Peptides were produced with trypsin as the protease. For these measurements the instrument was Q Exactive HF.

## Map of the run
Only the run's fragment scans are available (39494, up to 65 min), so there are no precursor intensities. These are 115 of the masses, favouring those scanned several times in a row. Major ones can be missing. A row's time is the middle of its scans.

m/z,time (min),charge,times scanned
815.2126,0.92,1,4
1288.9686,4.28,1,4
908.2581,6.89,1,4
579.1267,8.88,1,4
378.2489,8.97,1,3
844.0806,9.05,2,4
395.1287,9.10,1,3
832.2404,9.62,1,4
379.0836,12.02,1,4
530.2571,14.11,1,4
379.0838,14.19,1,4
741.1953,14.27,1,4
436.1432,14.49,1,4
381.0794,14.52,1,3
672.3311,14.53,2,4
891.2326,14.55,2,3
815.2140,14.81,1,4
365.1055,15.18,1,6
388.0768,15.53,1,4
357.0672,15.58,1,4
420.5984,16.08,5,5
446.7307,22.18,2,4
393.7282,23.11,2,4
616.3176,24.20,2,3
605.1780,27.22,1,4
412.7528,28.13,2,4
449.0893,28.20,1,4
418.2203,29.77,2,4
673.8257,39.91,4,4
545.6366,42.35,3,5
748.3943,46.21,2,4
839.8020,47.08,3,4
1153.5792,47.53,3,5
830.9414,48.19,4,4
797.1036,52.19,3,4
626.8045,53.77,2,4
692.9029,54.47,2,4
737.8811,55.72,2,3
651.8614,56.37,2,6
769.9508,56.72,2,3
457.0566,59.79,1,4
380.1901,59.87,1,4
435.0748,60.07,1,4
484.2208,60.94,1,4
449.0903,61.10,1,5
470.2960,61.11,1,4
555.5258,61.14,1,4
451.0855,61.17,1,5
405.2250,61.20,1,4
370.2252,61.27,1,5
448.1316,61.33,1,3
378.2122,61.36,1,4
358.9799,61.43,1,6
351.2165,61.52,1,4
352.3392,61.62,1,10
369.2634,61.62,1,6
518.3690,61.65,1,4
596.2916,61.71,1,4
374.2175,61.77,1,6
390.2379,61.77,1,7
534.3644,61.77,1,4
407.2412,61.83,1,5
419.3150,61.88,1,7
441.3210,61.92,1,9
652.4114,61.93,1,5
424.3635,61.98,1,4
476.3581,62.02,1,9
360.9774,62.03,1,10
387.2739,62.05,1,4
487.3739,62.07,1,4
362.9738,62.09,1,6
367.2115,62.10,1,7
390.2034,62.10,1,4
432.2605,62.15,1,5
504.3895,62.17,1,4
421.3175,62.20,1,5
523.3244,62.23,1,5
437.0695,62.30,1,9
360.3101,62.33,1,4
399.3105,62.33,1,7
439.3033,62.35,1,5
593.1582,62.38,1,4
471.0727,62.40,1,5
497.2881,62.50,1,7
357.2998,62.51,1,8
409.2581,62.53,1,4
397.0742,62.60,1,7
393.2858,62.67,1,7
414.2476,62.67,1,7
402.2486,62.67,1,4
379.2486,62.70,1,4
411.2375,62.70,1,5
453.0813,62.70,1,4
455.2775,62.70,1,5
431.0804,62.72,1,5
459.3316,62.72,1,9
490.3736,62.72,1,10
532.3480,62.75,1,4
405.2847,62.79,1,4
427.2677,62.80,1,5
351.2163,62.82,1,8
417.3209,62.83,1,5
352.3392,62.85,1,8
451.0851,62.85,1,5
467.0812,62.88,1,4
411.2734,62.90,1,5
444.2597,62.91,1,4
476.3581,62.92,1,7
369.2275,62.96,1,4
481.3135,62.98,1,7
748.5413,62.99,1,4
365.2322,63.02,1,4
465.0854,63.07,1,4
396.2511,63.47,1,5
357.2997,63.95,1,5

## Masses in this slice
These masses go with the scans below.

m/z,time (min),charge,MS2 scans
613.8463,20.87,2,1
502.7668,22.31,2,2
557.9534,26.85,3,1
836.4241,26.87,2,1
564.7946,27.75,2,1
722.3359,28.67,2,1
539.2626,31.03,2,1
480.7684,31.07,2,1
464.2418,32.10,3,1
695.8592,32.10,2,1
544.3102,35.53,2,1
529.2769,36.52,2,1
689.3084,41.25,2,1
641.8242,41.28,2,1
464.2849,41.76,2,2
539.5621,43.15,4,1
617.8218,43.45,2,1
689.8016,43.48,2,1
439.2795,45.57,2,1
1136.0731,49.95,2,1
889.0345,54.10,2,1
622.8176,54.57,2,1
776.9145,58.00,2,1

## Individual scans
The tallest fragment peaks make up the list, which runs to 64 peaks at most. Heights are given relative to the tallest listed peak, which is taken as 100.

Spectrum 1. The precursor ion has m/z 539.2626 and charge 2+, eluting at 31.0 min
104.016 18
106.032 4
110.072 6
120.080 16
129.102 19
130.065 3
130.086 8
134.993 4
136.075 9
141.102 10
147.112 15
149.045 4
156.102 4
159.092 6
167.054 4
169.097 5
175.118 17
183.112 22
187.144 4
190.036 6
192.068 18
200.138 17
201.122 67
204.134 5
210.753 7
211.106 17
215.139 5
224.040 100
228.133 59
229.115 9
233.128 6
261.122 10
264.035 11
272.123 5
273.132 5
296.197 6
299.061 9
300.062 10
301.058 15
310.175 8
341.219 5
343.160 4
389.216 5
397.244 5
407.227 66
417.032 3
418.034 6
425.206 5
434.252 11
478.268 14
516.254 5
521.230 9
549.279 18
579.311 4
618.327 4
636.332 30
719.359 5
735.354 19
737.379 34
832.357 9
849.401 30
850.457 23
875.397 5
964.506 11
Fragment matches:
| m/z | ion |
|---|---|
| 175.118 | y(1) +R |
| 434.252 | y(3) +MK |
| 549.279 | y(4) +D |
| 735.354 | y(5) +W |
| 849.401 | y(6) +N |
| 425.206 | y(6)^2+ |
| 229.115 | b(2) +DI |
| 343.160 | b(3) +N |
| 211.106 | b(2)-18 |
| 201.122 | a(2) |
| 159.092 | imm W |
Possible peptides: {"DINWDMKR": "confident"}

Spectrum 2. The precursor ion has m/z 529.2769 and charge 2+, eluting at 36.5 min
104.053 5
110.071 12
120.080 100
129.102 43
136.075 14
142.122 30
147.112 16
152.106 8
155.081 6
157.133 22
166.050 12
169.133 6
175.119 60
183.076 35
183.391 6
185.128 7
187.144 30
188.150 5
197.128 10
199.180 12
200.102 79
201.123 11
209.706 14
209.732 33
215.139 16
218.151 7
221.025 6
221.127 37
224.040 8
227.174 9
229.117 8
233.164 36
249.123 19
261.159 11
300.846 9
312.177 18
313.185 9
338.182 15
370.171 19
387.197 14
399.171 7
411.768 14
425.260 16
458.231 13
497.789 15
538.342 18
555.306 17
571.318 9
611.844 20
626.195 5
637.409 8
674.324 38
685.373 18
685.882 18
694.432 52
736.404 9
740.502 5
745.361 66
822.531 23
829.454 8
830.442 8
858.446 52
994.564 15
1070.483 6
Fragment matches:
| m/z | ion |
|---|---|
| 175.119 | y(1) +R |
| 387.197 | y(3) +PD |
| 458.231 | y(4) +A |
| 571.318 | y(5) +L |
| 674.324 | y(6) +C |
| 745.361 | y(7) +A |
| 858.446 | y(8) +I |
| 200.102 | b(2) +AQ |
| 313.185 | b(3) +I |
| 370.171 | y(3)-17 |
| 183.076 | b(2)-17 |
Possible peptides: {"AQIACLAPDR": "probable"}

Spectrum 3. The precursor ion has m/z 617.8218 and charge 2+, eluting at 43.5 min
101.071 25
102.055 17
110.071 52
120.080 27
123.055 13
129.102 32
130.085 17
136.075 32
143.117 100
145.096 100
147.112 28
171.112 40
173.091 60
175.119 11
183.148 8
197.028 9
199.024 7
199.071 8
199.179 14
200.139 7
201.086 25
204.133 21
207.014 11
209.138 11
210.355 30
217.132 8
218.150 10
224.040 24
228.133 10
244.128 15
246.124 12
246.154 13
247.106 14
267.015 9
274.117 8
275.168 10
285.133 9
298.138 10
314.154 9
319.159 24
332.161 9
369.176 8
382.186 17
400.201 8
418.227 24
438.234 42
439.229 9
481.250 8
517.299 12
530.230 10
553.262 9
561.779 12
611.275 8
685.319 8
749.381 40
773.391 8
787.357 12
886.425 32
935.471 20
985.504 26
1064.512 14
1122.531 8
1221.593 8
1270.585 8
Fragment matches:
| m/z | ion |
|---|---|
| 147.112 | y(1) +K |
| 204.133 | y(2) +G |
| 319.159 | y(3) +D |
| 418.227 | y(4) +V |
| 517.299 | y(5) +V |
| 749.381 | y(7) +MT |
| 171.112 | b(2) +GI |
| 129.102 | y(1)-18 |
| 130.085 | y(1)-17 |
| 369.176 | b(4)-18 |
| 143.117 | a(2) |
| 314.154 | internal VMT-18 |
| 332.161 | internal VMT |
| 102.055 | imm E |
Possible peptides: {"GIESVMTVVDGK": "confident"}
Apparently also in the isolation window: TAAELPFHVVAYDYGAK (3+), giving b(2) 173.091, y(2) 218.150, b(3) 244.128, y(3) 275.168, y(4) 438.234, y(5) 553.262, y(7) 787.357, y(8) 886.425

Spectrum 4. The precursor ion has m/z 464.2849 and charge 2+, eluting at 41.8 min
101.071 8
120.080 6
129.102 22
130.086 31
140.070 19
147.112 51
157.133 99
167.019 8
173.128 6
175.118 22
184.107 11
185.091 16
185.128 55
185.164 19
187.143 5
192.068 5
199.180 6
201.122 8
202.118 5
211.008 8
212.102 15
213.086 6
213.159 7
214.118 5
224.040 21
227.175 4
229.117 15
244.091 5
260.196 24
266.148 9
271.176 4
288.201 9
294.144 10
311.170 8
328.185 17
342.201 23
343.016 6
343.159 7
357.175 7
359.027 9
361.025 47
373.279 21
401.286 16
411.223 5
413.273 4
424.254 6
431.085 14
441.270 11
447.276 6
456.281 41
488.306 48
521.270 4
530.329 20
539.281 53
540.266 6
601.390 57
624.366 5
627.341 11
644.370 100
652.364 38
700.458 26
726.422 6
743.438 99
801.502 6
Fragment matches:
| m/z | ion |
|---|---|
| 175.118 | y(1) +R |
| 288.201 | y(2) +L |
| 401.286 | y(3) +L |
| 530.329 | y(4) +E |
| 644.370 | y(5) +N |
| 743.438 | y(6) +V |
| 185.128 | b(2) +AL |
| 271.176 | y(2)-17 |
| 627.341 | y(5)-17 |
| 157.133 | a(2) |
| 343.159 | internal VNE |
| 357.175 | internal NEL |
Possible peptides: {"ALVNELLR": "confident"}

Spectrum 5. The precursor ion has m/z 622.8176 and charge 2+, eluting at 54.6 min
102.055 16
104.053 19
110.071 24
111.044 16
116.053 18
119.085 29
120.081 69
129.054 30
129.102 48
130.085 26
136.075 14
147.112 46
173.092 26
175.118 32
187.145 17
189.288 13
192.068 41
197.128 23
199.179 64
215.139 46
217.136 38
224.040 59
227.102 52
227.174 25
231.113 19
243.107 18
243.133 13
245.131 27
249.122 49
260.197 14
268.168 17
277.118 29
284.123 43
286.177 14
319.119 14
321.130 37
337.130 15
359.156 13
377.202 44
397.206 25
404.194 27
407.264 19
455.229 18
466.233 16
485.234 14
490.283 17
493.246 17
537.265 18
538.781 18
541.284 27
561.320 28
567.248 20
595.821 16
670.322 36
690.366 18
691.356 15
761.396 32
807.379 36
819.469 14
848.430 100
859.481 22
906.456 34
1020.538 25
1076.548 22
Fragment matches: -
Possible peptides: no confident match

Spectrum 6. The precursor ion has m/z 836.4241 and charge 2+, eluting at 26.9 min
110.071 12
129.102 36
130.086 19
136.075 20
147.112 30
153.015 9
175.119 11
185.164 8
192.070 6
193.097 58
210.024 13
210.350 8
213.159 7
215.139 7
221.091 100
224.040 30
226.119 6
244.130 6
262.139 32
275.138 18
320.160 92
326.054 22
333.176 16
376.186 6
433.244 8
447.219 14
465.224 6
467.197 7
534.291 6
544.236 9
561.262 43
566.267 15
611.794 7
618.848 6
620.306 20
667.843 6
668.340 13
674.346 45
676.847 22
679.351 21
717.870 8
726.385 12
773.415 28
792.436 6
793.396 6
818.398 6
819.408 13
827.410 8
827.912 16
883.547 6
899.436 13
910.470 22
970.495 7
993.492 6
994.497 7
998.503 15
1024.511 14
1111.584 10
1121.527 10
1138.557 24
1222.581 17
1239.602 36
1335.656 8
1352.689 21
Fragment matches:
| m/z | ion |
|---|---|
| 147.112 | y(1) +K |
| 262.139 | y(2) +D |
| 333.176 | y(3) +A |
| 447.219 | y(4) +N |
| 561.262 | y(5) +N |
| 674.346 | y(6) +I |
| 773.415 | y(7) +V |
| 910.470 | y(8) +H |
| 1024.511 | y(9) +N |
| 1138.557 | y(10) +N |
| 1239.602 | y(11) +T |
| 620.306 | y(11)^2+ |
| 1352.689 | y(12) +L |
| 676.847 | y(12)^2+ |
| 726.385 | y(13)^2+ +V |
| 221.091 | b(2) +GY |
| 320.160 | b(3) +V |
| 433.244 | b(4) +L |
| 534.291 | b(5) +T |
| 899.436 | b(8) +NNH |
| 998.503 | b(9) +V |
| 1111.584 | b(10) +I |
| 129.102 | y(1)-18 |
| 130.086 | y(1)-17 |
| 244.130 | y(2)-18 |
| 544.236 | y(5)-17 |
| 1121.527 | y(10)-17 |
| 1222.581 | y(11)-17 |
| 611.794 | y(11)-17^2+ |
| 1335.656 | y(12)-17 |
| 667.843 | y(12)-18^2+ |
| 668.340 | y(12)-17^2+ |
| 717.870 | y(13)-17^2+ |
| 193.097 | a(2) |
| 827.912 | parent-17^2+ |
| 185.164 | internal VL-28 |
| 213.159 | internal VL |
| 215.139 | internal LT |
| 467.197 | internal TNNH |
| 110.071 | imm H |
| 136.075 | imm Y |
Possible peptides: {"GYVLTNNHVINNADK": "confident"}

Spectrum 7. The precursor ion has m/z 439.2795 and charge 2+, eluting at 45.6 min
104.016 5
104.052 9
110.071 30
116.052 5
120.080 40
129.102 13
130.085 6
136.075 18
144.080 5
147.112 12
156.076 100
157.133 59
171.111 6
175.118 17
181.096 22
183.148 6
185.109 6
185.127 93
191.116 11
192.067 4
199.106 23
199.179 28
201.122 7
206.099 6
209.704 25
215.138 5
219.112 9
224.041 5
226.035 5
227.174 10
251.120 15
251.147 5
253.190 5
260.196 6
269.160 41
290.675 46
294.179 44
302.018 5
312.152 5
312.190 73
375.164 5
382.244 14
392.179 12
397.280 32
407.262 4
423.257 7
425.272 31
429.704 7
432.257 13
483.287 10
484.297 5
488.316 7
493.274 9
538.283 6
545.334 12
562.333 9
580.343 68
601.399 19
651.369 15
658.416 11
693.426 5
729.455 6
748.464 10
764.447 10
Fragment matches:
| m/z | ion |
|---|---|
| 156.076 | y(1) +H |
| 269.160 | y(2) +I |
| 382.244 | y(3) +L |
| 483.287 | y(4) +T |
| 580.343 | y(5) +P |
| 290.675 | y(5)^2+ |
| 693.426 | y(6) +I |
| 185.127 | b(2) +LA |
| 251.147 | y(2)-18 |
| 562.333 | y(5)-18 |
| 157.133 | a(2) |
| 171.111 | internal PT-28 |
| 181.096 | internal PT-18 |
| 199.106 | internal PT |
| 199.179 | internal LI-28 |
| 215.138 | internal TL |
| 227.174 | internal LI |
| 294.179 | internal IPT-18 |
| 312.190 | internal IPT |
| 425.272 | internal IPTL |
| 110.071 | imm H |
Possible peptides: {"LAIPTLIH": "confident"}

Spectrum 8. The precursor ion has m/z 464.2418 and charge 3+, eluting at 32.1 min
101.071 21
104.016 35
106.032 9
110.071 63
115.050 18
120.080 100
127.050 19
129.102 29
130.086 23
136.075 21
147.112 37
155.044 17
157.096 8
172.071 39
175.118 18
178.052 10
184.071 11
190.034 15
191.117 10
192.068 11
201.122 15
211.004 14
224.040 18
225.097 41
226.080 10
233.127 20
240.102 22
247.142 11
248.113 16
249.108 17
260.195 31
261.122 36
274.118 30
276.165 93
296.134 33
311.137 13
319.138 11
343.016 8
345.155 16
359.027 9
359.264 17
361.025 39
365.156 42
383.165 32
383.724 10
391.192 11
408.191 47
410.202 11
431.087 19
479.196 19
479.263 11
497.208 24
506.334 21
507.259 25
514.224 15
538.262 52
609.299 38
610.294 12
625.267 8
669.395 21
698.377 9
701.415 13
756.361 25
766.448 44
Fragment matches:
| m/z | ion |
|---|---|
| 147.112 | y(1) +K |
| 260.195 | y(2) +L |
| 359.264 | y(3) +V |
| 506.334 | y(4) +F |
| 669.395 | y(5) +Y |
| 766.448 | y(6) +P |
| 383.724 | y(6)^2+ |
| 225.097 | b(2) +HS |
| 296.134 | b(3) +A |
| 383.165 | b(4) +S |
| 497.208 | b(5) +N |
| 249.108 | b(5)^2+ |
| 625.267 | b(6) +Q |
| 129.102 | y(1)-18 |
| 130.086 | y(1)-17 |
| 365.156 | b(4)-18 |
| 479.196 | b(5)-18 |
| 240.102 | b(5)-18^2+ |
| 233.127 | internal PY-28 |
| 247.142 | internal FV |
| 261.122 | internal PY |
| 311.137 | internal YF |
| 408.191 | internal PYF |
| 507.259 | internal PYFV |
| 101.071 | imm Q |
| 110.071 | imm H |
| 120.080 | imm F |
| 136.075 | imm Y |
Possible peptides: {"HSASNQPYFVLK": "confident"}
Apparently also in the isolation window: GNFAFDTR (2+), giving b(2) 172.071, y(1) 175.118, y(2) 276.165, b(3) 319.138, y(3) 391.192, y(4) 538.262, y(5) 609.299, y(6) 756.361

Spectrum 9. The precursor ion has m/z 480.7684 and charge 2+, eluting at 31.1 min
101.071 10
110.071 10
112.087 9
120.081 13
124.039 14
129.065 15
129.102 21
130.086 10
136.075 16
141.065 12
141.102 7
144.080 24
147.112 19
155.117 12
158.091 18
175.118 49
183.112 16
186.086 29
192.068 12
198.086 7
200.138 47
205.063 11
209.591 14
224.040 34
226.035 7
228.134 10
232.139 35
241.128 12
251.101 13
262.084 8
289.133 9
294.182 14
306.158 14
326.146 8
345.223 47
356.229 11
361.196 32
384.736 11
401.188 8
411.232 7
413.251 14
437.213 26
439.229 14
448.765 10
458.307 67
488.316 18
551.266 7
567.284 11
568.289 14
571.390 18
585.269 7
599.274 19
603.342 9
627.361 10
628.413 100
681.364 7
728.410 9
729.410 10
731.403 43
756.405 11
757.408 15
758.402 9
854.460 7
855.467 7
Fragment matches:
| m/z | ion |
|---|---|
| 175.118 | y(1) +R |
| 232.139 | y(2) +G |
| 345.223 | y(3) +L |
| 458.307 | y(4) +I |
| 571.390 | y(5) +L |
| 628.413 | y(6) +G |
| 129.065 | b(2) +AG |
| 186.086 | b(3) +G |
| 326.146 | b(5)-64 |
| 439.229 | b(6)-64 |
| 101.071 | a(2) |
| 158.091 | a(3) |
| 448.765 | parent-64^2+ |
| 262.084 | internal GGM[+15.9949] |
| 112.087 | imm R-17 |
Possible peptides: {"AGGM[+15.9949]GLILGR": "confident"}

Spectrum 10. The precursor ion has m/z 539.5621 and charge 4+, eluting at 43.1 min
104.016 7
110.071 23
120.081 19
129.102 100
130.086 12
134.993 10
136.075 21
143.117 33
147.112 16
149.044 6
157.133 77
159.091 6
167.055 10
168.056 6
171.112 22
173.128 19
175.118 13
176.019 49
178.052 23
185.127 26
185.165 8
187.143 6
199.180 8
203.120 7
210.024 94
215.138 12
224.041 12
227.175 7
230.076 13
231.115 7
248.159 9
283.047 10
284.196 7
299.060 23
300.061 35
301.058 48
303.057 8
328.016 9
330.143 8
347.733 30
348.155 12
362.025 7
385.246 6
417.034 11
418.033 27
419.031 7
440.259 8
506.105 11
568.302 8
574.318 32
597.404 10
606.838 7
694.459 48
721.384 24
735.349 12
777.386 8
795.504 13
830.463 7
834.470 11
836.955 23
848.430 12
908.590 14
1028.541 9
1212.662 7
Fragment matches:
| m/z | ion |
|---|---|
| 147.112 | y(1) +K |
| 248.159 | y(2) +T |
| 574.318 | y(5) +PTQ |
| 721.384 | y(6) +F |
| 834.470 | y(7) +I |
| 1028.541 | y(9) +GH |
| 1212.662 | y(11) +AL |
| 606.838 | y(11)^2+ |
| 836.955 | y(15)^2+ |
| 185.127 | b(2) +AL |
| 830.463 | b(8) |
| 129.102 | y(1)-18 |
| 130.086 | y(1)-17 |
| 157.133 | a(2) |
| 284.196 | internal LAV |
| 330.143 | internal PSY-18 |
| 348.155 | internal PSY |
| 110.071 | imm H |
| 120.081 | imm F |
| 136.075 | imm Y |
Possible peptides: {"ALAVKPSYIALGHIFPTQTK": "probable", "AIAVKPSYIALGHIFPTQTK": "unlikely"}
Mass alone cannot separate the I and L versions.

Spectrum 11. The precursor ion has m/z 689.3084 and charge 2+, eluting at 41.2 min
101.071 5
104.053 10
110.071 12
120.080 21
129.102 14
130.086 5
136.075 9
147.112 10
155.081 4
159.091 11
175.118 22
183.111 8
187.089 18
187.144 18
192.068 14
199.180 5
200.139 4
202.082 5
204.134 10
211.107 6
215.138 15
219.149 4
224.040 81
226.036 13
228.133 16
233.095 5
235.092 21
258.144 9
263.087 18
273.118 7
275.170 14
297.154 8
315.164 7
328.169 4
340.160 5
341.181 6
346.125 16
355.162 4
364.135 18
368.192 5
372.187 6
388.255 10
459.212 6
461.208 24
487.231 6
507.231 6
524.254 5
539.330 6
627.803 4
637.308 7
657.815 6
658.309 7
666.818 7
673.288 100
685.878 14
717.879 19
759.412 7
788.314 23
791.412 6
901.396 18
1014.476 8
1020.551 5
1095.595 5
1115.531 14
Fragment matches:
| m/z | ion |
|---|---|
| 175.118 | y(1) +R |
| 461.208 | y(4) +NGD |
| 673.288 | y(6) +PD |
| 788.314 | y(7) +D |
| 901.396 | y(8) +L |
| 1014.476 | y(9) +L |
| 1115.531 | y(10) +T |
| 263.087 | b(2) +MM |
| 364.135 | b(3) +T |
| 273.118 | y(2)-17 |
| 346.125 | b(3)-18 |
| 459.212 | b(4)-18 |
| 235.092 | a(2) |
| 104.053 | imm M |
Possible peptides: {"MMTLLDPDNGDR": "confident"}

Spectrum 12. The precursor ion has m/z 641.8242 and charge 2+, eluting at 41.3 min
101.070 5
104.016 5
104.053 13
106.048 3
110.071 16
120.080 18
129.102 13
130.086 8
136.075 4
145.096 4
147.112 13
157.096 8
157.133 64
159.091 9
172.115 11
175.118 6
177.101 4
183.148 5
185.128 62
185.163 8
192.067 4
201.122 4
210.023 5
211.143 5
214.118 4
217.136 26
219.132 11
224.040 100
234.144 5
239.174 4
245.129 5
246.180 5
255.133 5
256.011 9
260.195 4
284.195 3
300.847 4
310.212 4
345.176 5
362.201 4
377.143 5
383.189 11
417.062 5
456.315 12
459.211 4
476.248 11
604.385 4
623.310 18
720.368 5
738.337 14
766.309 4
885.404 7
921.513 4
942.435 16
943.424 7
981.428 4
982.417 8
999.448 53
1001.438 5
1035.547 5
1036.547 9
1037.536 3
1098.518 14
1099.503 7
Fragment matches:
| m/z | ion |
|---|---|
| 147.112 | y(1) +K |
| 234.144 | y(2) +S |
| 362.201 | y(3) +Q |
| 476.248 | y(4) +N |
| 623.310 | y(5) +F |
| 738.337 | y(6) +D |
| 885.404 | y(7) +F |
| 942.435 | y(8) +G |
| 999.448 | y(9) +G |
| 1098.518 | y(10) +V |
| 185.128 | b(2) +AL |
| 284.195 | b(3) +V |
| 129.102 | y(1)-18 |
| 130.086 | y(1)-17 |
| 345.176 | y(3)-17 |
| 459.211 | y(4)-17 |
| 981.428 | y(9)-18 |
| 982.417 | y(9)-17 |
| 157.133 | a(2) |
| 157.096 | internal VG |
| 214.118 | internal VGG |
| 377.143 | internal DFN |
| 101.070 | imm Q |
| 120.080 | imm F |
Possible peptides: {"ALVGGFDFNQSK": "confident"}

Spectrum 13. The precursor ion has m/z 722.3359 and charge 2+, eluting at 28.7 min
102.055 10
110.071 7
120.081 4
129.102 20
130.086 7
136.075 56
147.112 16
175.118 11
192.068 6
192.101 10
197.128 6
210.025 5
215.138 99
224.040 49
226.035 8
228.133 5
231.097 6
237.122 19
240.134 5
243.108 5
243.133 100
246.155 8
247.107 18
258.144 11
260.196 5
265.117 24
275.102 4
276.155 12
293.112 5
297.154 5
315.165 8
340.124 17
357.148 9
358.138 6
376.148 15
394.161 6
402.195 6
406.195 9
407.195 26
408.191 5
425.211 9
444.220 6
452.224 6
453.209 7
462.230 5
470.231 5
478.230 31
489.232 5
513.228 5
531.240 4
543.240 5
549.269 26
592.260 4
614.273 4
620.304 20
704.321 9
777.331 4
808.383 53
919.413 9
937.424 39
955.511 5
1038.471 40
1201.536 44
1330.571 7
Fragment matches:
| m/z | ion |
|---|---|
| 147.112 | y(1) +K |
| 276.155 | y(2) +E |
| 407.195 | y(3) +M |
| 478.230 | y(4) +A |
| 549.269 | y(5) +A |
| 620.304 | y(6) +A |
| 808.383 | y(8) +ST |
| 937.424 | y(9) +E |
| 1038.471 | y(10) +T |
| 1201.536 | y(11) +Y |
| 1330.571 | y(12) +E |
| 243.133 | b(2) +IE |
| 406.195 | b(3) +Y |
| 129.102 | y(1)-18 |
| 130.086 | y(1)-17 |
| 258.144 | y(2)-18 |
| 704.321 | y(7)-17 |
| 919.413 | y(9)-18 |
| 592.260 | y(11)-18^2+ |
| 489.232 | b(4)-18 |
| 215.138 | a(2) |
| 231.097 | internal TE |
| 237.122 | internal YT-28 |
| 247.107 | internal YT-18 |
| 265.117 | internal YT |
| 275.102 | internal EY-18 |
| 293.112 | internal EY |
| 315.165 | internal TAAA |
| 376.148 | internal EYT-18 |
| 394.161 | internal EYT |
| 102.055 | imm E |
| 136.075 | imm Y |
Possible peptides: {"IEYTESTAAAMEK": "confident"}

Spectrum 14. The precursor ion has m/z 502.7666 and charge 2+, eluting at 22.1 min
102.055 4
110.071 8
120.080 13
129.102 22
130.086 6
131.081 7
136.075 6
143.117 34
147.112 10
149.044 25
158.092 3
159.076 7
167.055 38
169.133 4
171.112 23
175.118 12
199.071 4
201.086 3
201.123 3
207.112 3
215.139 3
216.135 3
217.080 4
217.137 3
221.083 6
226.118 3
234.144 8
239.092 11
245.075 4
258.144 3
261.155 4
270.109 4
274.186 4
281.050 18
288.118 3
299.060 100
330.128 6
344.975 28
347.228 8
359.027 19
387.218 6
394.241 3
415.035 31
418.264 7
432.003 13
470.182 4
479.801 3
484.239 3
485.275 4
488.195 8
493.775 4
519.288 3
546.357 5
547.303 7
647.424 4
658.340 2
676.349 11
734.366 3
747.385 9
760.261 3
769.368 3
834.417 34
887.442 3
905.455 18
Fragment matches:
| m/z | ion |
|---|---|
| 147.112 | y(1) +K |
| 234.144 | y(2) +S |
| 347.228 | y(3) +L |
| 418.264 | y(4) +A |
| 547.303 | y(5) +E |
| 676.349 | y(6) +E |
| 747.385 | y(7) +A |
| 834.417 | y(8) +S |
| 905.455 | y(9) +A |
| 171.112 | b(2) +VA |
| 258.144 | b(3) +S |
| 129.102 | y(1)-18 |
| 130.086 | y(1)-17 |
| 216.135 | y(2)-18 |
| 658.340 | y(6)-18 |
| 887.442 | y(9)-18 |
| 143.117 | a(2) |
| 270.109 | internal SAE-18 |
| 288.118 | internal SAE |
| 330.128 | internal AEE |
| 102.055 | imm E |
Possible peptides: {"VASAEEALSK": "confident"}

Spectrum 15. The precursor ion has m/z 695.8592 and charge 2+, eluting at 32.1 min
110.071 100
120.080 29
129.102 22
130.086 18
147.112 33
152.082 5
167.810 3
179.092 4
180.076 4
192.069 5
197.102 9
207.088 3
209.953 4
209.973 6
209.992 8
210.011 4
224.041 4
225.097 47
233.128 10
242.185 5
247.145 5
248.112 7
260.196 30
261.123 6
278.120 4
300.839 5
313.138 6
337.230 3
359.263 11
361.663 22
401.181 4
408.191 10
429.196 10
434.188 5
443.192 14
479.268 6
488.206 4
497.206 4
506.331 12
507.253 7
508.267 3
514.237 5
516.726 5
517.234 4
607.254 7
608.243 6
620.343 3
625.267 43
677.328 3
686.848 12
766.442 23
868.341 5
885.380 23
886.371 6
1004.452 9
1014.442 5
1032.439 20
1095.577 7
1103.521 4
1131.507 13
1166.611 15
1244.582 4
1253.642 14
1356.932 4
The same neutral mass as scan 8, at another charge and at about the same time. Recurring here: scan 8's b(2), b(5), b(6), y(1), y(2), y(3), y(4) and y(6).
Fragment matches:
| m/z | ion |
|---|---|
| 147.112 | y(1) +K |
| 260.196 | y(2) +L |
| 359.263 | y(3) +V |
| 506.331 | y(4) +F |
| 766.442 | y(6) +PY |
| 1095.577 | y(9) +SNQ |
| 1166.611 | y(10) +A |
| 1253.642 | y(11) +S |
| 225.097 | b(2) +HS |
| 497.206 | b(5) +ASN |
| 625.267 | b(6) +Q |
| 313.138 | b(6)^2+ |
| 361.663 | b(7)^2+ +P |
| 885.380 | b(8) +Y |
| 443.192 | b(8)^2+ |
| 1032.439 | b(9) +F |
| 516.726 | b(9)^2+ |
| 1131.507 | b(10) +V |
| 1244.582 | b(11) +L |
| 129.102 | y(1)-18 |
| 130.086 | y(1)-17 |
| 242.185 | y(2)-18 |
| 207.088 | b(2)-18 |
| 278.120 | b(3)-18 |
| 607.254 | b(6)-18 |
| 608.243 | b(6)-17 |
| 868.341 | b(8)-17 |
| 434.188 | b(8)-18^2+ |
| 1014.442 | b(9)-18 |
| 197.102 | a(2) |
| 1004.452 | a(9) |
| 1103.521 | a(10) |
| 686.848 | parent-18^2+ |
| 233.128 | internal PY-28 |
| 247.145 | internal FV |
| 261.123 | internal PY |
| 408.191 | internal PYF |
| 620.343 | internal PYFVL |
| 110.071 | imm H |
| 120.080 | imm F |
Possible peptides: {"HSASNQPYFVLK": "confident"}

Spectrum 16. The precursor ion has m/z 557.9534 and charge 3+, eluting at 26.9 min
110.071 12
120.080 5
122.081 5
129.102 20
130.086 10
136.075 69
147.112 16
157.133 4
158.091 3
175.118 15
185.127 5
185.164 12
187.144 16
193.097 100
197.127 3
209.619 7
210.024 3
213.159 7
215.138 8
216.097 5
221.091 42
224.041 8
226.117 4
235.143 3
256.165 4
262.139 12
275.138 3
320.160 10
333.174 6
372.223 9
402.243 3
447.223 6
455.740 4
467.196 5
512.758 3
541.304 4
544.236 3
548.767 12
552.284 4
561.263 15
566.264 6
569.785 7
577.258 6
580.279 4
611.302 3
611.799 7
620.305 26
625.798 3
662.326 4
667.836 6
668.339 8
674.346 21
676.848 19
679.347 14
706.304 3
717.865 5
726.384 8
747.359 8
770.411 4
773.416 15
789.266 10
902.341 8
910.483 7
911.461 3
Same neutral mass as scan 6, at another charge and at about the same time. Shared peaks include that scan's y(4), y(5), y(6), y(7), y(8), y(11)^2+, y(12)^2+ and y(13)^2+.
Fragment matches:
| m/z | ion |
|---|---|
| 147.112 | y(1) +K |
| 262.139 | y(2) +D |
| 333.174 | y(3) +A |
| 447.223 | y(4) +N |
| 561.263 | y(5) +N |
| 674.346 | y(6) +I |
| 773.416 | y(7) +V |
| 910.483 | y(8) +H |
| 455.740 | y(8)^2+ |
| 512.758 | y(9)^2+ +N |
| 569.785 | y(10)^2+ +N |
| 620.305 | y(11)^2+ +T |
| 676.848 | y(12)^2+ +L |
| 726.384 | y(13)^2+ +V |
| 221.091 | b(2) +GY |
| 320.160 | b(3) +V |
| 129.102 | y(1)-18 |
| 130.086 | y(1)-17 |
| 544.236 | y(5)-17 |
| 611.302 | y(11)-18^2+ |
| 611.799 | y(11)-17^2+ |
| 667.836 | y(12)-18^2+ |
| 668.339 | y(12)-17^2+ |
| 717.865 | y(13)-17^2+ |
| 193.097 | a(2) |
| 552.284 | parent-17^3+ |
| 185.164 | internal VL-28 |
| 187.144 | internal LT-28 |
| 197.127 | internal LT-18 |
| 213.159 | internal VL |
| 215.138 | internal LT |
| 216.097 | internal TN |
| 467.196 | internal TNNH |
| 110.071 | imm H |
| 136.075 | imm Y |
Possible peptides: {"GYVLTNNHVINNADK": "confident"}

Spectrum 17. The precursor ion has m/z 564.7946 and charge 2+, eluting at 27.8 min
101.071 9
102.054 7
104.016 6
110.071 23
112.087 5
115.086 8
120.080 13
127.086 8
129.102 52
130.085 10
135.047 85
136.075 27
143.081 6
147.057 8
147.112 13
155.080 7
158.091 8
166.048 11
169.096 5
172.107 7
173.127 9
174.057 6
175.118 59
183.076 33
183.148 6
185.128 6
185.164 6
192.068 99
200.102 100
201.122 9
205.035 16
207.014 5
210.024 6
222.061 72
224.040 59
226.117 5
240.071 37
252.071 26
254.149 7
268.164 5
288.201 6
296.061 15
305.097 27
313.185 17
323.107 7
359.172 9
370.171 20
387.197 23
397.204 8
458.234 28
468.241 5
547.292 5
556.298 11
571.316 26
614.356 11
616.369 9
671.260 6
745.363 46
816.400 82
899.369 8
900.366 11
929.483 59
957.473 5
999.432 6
Compared with scan 2, the neutral mass is about 71.04 Da heavier. Shared peaks include scan 2's b(2), b(3), y(1), y(3), y(4) and y(5). Shifted by that mass: scan 2's y(6) to 745.363, y(7) to 816.400, y(8) to 929.483.
Fragment matches:
| m/z | ion |
|---|---|
| 175.118 | y(1) +R |
| 387.197 | y(3) +PD |
| 458.234 | y(4) +A |
| 571.316 | y(5) +L |
| 745.363 | y(6) +C[+71.0371] |
| 816.400 | y(7) +A |
| 929.483 | y(8) +I |
| 200.102 | b(2) +AQ |
| 313.185 | b(3) +I |
| 158.091 | y(1)-17 |
| 370.171 | y(3)-17 |
| 183.076 | b(2)-17 |
| 172.107 | a(2) |
| 359.172 | internal IAC[+71.0371] |
| 397.204 | internal LAPD |
| 101.071 | imm Q |
| 112.087 | imm R-17 |
Possible peptides: {"AQIAC[+71.0371]LAPDR": "probable"}

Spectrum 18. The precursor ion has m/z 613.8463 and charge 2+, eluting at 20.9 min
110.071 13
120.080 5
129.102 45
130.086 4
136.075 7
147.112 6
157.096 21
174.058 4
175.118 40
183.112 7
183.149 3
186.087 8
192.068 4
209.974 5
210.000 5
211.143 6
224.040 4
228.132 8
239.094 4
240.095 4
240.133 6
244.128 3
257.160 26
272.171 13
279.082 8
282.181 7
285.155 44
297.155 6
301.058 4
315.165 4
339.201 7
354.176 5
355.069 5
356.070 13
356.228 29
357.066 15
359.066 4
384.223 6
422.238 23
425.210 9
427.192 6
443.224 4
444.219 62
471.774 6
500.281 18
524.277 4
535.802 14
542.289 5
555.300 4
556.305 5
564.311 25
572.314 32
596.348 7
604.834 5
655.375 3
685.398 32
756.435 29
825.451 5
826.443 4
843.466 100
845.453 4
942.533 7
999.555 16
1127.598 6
Fragment matches:
| m/z | ion |
|---|---|
| 175.118 | y(1) +R |
| 444.219 | y(4) +PGD |
| 572.314 | y(5) +K |
| 685.398 | y(6) +I |
| 756.435 | y(7) +A |
| 843.466 | y(8) +S |
| 422.238 | y(8)^2+ |
| 942.533 | y(9) +V |
| 471.774 | y(9)^2+ |
| 999.555 | y(10) +G |
| 500.281 | y(10)^2+ |
| 535.802 | y(11)^2+ +A |
| 564.311 | y(12)^2+ +G |
| 157.096 | b(2) +VG |
| 228.132 | b(3) +A |
| 285.155 | b(4) +G |
| 384.223 | b(5) +V |
| 542.289 | b(7) +SA |
| 655.375 | b(8) +I |
| 427.192 | y(4)-17 |
| 825.451 | y(8)-18 |
| 826.443 | y(8)-17 |
| 555.300 | y(12)-18^2+ |
| 524.277 | b(7)-18 |
| 129.102 | a(2) |
| 257.160 | a(4) |
| 356.228 | a(5) |
| 604.834 | parent-18^2+ |
| 186.087 | internal GAG |
| 244.128 | internal GVS |
| 315.165 | internal AGVS |
Possible peptides: {"VGAGVSAIKPGDR": "confident"}

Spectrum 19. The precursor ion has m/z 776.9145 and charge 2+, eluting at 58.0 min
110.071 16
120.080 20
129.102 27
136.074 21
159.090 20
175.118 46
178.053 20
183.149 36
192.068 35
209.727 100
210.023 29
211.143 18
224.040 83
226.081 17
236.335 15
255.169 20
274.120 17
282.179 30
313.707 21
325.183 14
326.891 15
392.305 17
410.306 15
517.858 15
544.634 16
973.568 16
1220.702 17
Fragment matches: -
Possible peptides: unidentified

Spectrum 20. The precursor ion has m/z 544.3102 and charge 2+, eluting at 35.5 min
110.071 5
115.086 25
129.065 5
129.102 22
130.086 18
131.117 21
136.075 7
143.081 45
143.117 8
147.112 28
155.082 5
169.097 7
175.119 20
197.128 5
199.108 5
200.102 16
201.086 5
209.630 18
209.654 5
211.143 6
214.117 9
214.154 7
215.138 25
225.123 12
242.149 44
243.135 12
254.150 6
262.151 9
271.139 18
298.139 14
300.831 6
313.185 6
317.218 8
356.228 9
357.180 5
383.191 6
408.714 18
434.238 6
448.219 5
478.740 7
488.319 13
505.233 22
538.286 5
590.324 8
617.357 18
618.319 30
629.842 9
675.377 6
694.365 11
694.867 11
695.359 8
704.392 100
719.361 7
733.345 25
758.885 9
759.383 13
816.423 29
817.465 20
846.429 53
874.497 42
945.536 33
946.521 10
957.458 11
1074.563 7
Fragment matches:
| m/z | ion |
|---|---|
| 175.119 | y(1) +R |
| 488.319 | y(4) +SLL |
| 617.357 | y(5) +E |
| 704.392 | y(6) +S |
| 874.497 | y(8) +GI |
| 945.536 | y(9) +A |
| 143.081 | b(2) +AA |
| 214.117 | b(3) +A |
| 271.139 | b(4) +G |
| 115.086 | a(2) |
| 200.102 | internal AAG |
| 242.149 | internal AGI |
| 313.185 | internal AAGI |
Possible peptides: {"AAAGISESLLR": "confident"}

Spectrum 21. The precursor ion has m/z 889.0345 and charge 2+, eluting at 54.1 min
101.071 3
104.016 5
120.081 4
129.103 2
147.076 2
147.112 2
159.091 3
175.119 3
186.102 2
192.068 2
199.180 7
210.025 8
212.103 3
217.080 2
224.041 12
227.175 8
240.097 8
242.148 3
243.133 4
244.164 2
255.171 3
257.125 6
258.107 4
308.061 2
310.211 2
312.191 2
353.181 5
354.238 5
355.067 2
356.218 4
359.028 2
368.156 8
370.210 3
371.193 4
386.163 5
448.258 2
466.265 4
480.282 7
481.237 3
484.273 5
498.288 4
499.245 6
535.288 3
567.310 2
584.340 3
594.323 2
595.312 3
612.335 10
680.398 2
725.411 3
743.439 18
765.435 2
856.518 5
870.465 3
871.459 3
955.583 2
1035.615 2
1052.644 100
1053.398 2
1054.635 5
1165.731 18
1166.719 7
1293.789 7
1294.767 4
Fragment matches:
| m/z | ion |
|---|---|
| 175.119 | y(1) +R |
| 743.439 | y(7) |
| 856.518 | y(8) +L |
| 955.583 | y(9) +V |
| 1052.644 | y(10) +P |
| 1165.731 | y(11) +L |
| 1293.789 | y(12) +Q |
| 227.175 | b(2) +IL |
| 356.218 | b(3) +E |
| 484.273 | b(4) +Q |
| 612.335 | b(5) +Q |
| 725.411 | b(6) +L |
| 1035.615 | y(10)-17 |
| 466.265 | b(4)-18 |
| 594.323 | b(5)-18 |
| 595.312 | b(5)-17 |
| 199.180 | a(2) |
| 584.340 | a(5) |
| 240.097 | internal EQ-18 |
| 242.148 | internal QL |
| 243.133 | internal LE |
| 257.125 | internal QQ |
| 258.107 | internal EQ |
| 310.211 | internal LPV |
| 353.181 | internal LEQ-18 |
| 368.156 | internal EQQ-18 |
| 370.210 | internal QQL |
| 371.193 | internal LEQ |
| 386.163 | internal EQQ |
| 101.071 | imm Q |
Possible peptides: {"ILEQQLPVLPLASSLR": "confident"}

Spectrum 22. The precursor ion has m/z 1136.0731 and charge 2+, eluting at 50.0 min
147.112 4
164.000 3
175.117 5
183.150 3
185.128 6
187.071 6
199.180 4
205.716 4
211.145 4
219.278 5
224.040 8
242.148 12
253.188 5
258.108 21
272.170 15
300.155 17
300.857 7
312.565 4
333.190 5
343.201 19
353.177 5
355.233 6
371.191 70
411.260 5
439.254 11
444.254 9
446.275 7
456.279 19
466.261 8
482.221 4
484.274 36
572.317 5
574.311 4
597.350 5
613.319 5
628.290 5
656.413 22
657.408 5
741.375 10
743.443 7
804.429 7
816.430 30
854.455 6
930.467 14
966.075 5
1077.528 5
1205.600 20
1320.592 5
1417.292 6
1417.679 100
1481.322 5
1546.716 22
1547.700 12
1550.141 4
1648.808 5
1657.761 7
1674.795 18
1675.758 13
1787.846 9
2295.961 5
Fragment matches:
| m/z | ion |
|---|---|
| 175.117 | y(1) +R |
| 272.170 | y(2) +P |
| 343.201 | y(3) +A |
| 444.254 | y(4) +T |
| 572.317 | y(5) +Q |
| 816.430 | y(7) +PF |
| 930.467 | y(8) +N |
| 1077.528 | y(9) +F |
| 1205.600 | y(11) +AG |
| 1417.679 | y(13) +PD |
| 1546.716 | y(14) +E |
| 1674.795 | y(15) +Q |
| 1787.846 | y(16) +I |
| 185.128 | b(2) +IA |
| 242.148 | b(3) +G |
| 371.191 | b(4) +E |
| 484.274 | b(5) +I |
| 597.350 | b(6) +I |
| 854.455 | b(8) +QE |
| 1657.761 | y(15)-17 |
| 353.177 | b(4)-18 |
| 466.261 | b(5)-18 |
| 456.279 | a(5) |
| 187.071 | internal GE |
| 258.108 | internal QE |
| 300.155 | internal GEI |
| 355.233 | internal IIQ |
Possible peptides: {"IAGEIIQEPDAGFNPFQTAPR": "confident"}

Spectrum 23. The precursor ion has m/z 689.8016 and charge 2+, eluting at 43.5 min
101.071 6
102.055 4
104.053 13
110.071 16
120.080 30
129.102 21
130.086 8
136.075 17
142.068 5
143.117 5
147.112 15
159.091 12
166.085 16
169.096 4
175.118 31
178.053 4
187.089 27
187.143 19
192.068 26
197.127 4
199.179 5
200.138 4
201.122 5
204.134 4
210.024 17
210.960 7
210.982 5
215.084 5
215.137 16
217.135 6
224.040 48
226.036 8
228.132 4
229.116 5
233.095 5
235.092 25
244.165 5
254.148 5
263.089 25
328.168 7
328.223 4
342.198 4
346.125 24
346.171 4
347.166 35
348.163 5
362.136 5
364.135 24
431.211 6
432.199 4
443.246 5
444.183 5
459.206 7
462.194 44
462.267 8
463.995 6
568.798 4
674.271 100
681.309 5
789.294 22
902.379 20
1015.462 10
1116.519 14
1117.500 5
Compared with scan 11, the neutral mass is about 0.99 Da heavier. Shared peaks include scan 11's b(2), b(3) and y(1). Moved by the same mass: scan 11's y(4) to 462.194, y(6) to 674.271, y(7) to 789.294, y(8) to 902.379, y(9) to 1015.462.
Fragment matches:
| m/z | ion |
|---|---|
| 175.118 | y(1) +R |
| 347.166 | y(3) +GD |
| 462.194 | y(4) +N[+0.9840] |
| 674.271 | y(6) +PD |
| 789.294 | y(7) +D |
| 902.379 | y(8) +L |
| 1015.462 | y(9) +L |
| 1116.519 | y(10) +T |
| 263.089 | b(2) +MM |
| 364.135 | b(3) +T |
| 444.183 | y(4)-18 |
| 346.125 | b(3)-18 |
| 459.206 | b(4)-18 |
| 235.092 | a(2) |
| 187.143 | internal TL-28 |
| 197.127 | internal TL-18 |
| 201.122 | internal LD-28 |
| 215.084 | internal MT-18 |
| 215.137 | internal TL |
| 229.116 | internal LD |
| 233.095 | internal MT |
| 328.223 | internal TLL |
| 443.246 | internal TLLD |
| 104.053 | imm M |
Possible peptides: {"MMTLLDPDN[+0.9840]GDR": "confident"}

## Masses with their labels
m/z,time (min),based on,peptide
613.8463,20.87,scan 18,VGAGVSAIKPGDR
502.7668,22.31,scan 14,VASAEEALSK
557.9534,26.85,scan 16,GYVLTNNHVINNADK
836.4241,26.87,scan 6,GYVLTNNHVINNADK
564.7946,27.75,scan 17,AQIAC[+71.0371]LAPDR
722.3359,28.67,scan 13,IEYTESTAAAMEK
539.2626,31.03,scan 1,DINWDMKR
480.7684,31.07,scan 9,AGGM[+15.9949]GLILGR
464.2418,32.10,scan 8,HSASNQPYFVLK
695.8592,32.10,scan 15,HSASNQPYFVLK
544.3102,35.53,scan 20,AAAGISESLLR
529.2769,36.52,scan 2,AQIACLAPDR
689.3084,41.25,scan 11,MMTLLDPDNGDR
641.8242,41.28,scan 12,ALVGGFDFNQSK
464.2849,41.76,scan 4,ALVNELLR
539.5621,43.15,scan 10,ALAVKPSYIALGHIFPTQTK
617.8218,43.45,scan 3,GIESVMTVVDGK
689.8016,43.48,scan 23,MMTLLDPDN[+0.9840]GDR
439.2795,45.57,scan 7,LAIPTLIH
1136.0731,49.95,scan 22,IAGEIIQEPDAGFNPFQTAPR
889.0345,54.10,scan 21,ILEQQLPVLPLASSLR
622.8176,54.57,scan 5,not assigned
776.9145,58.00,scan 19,not assigned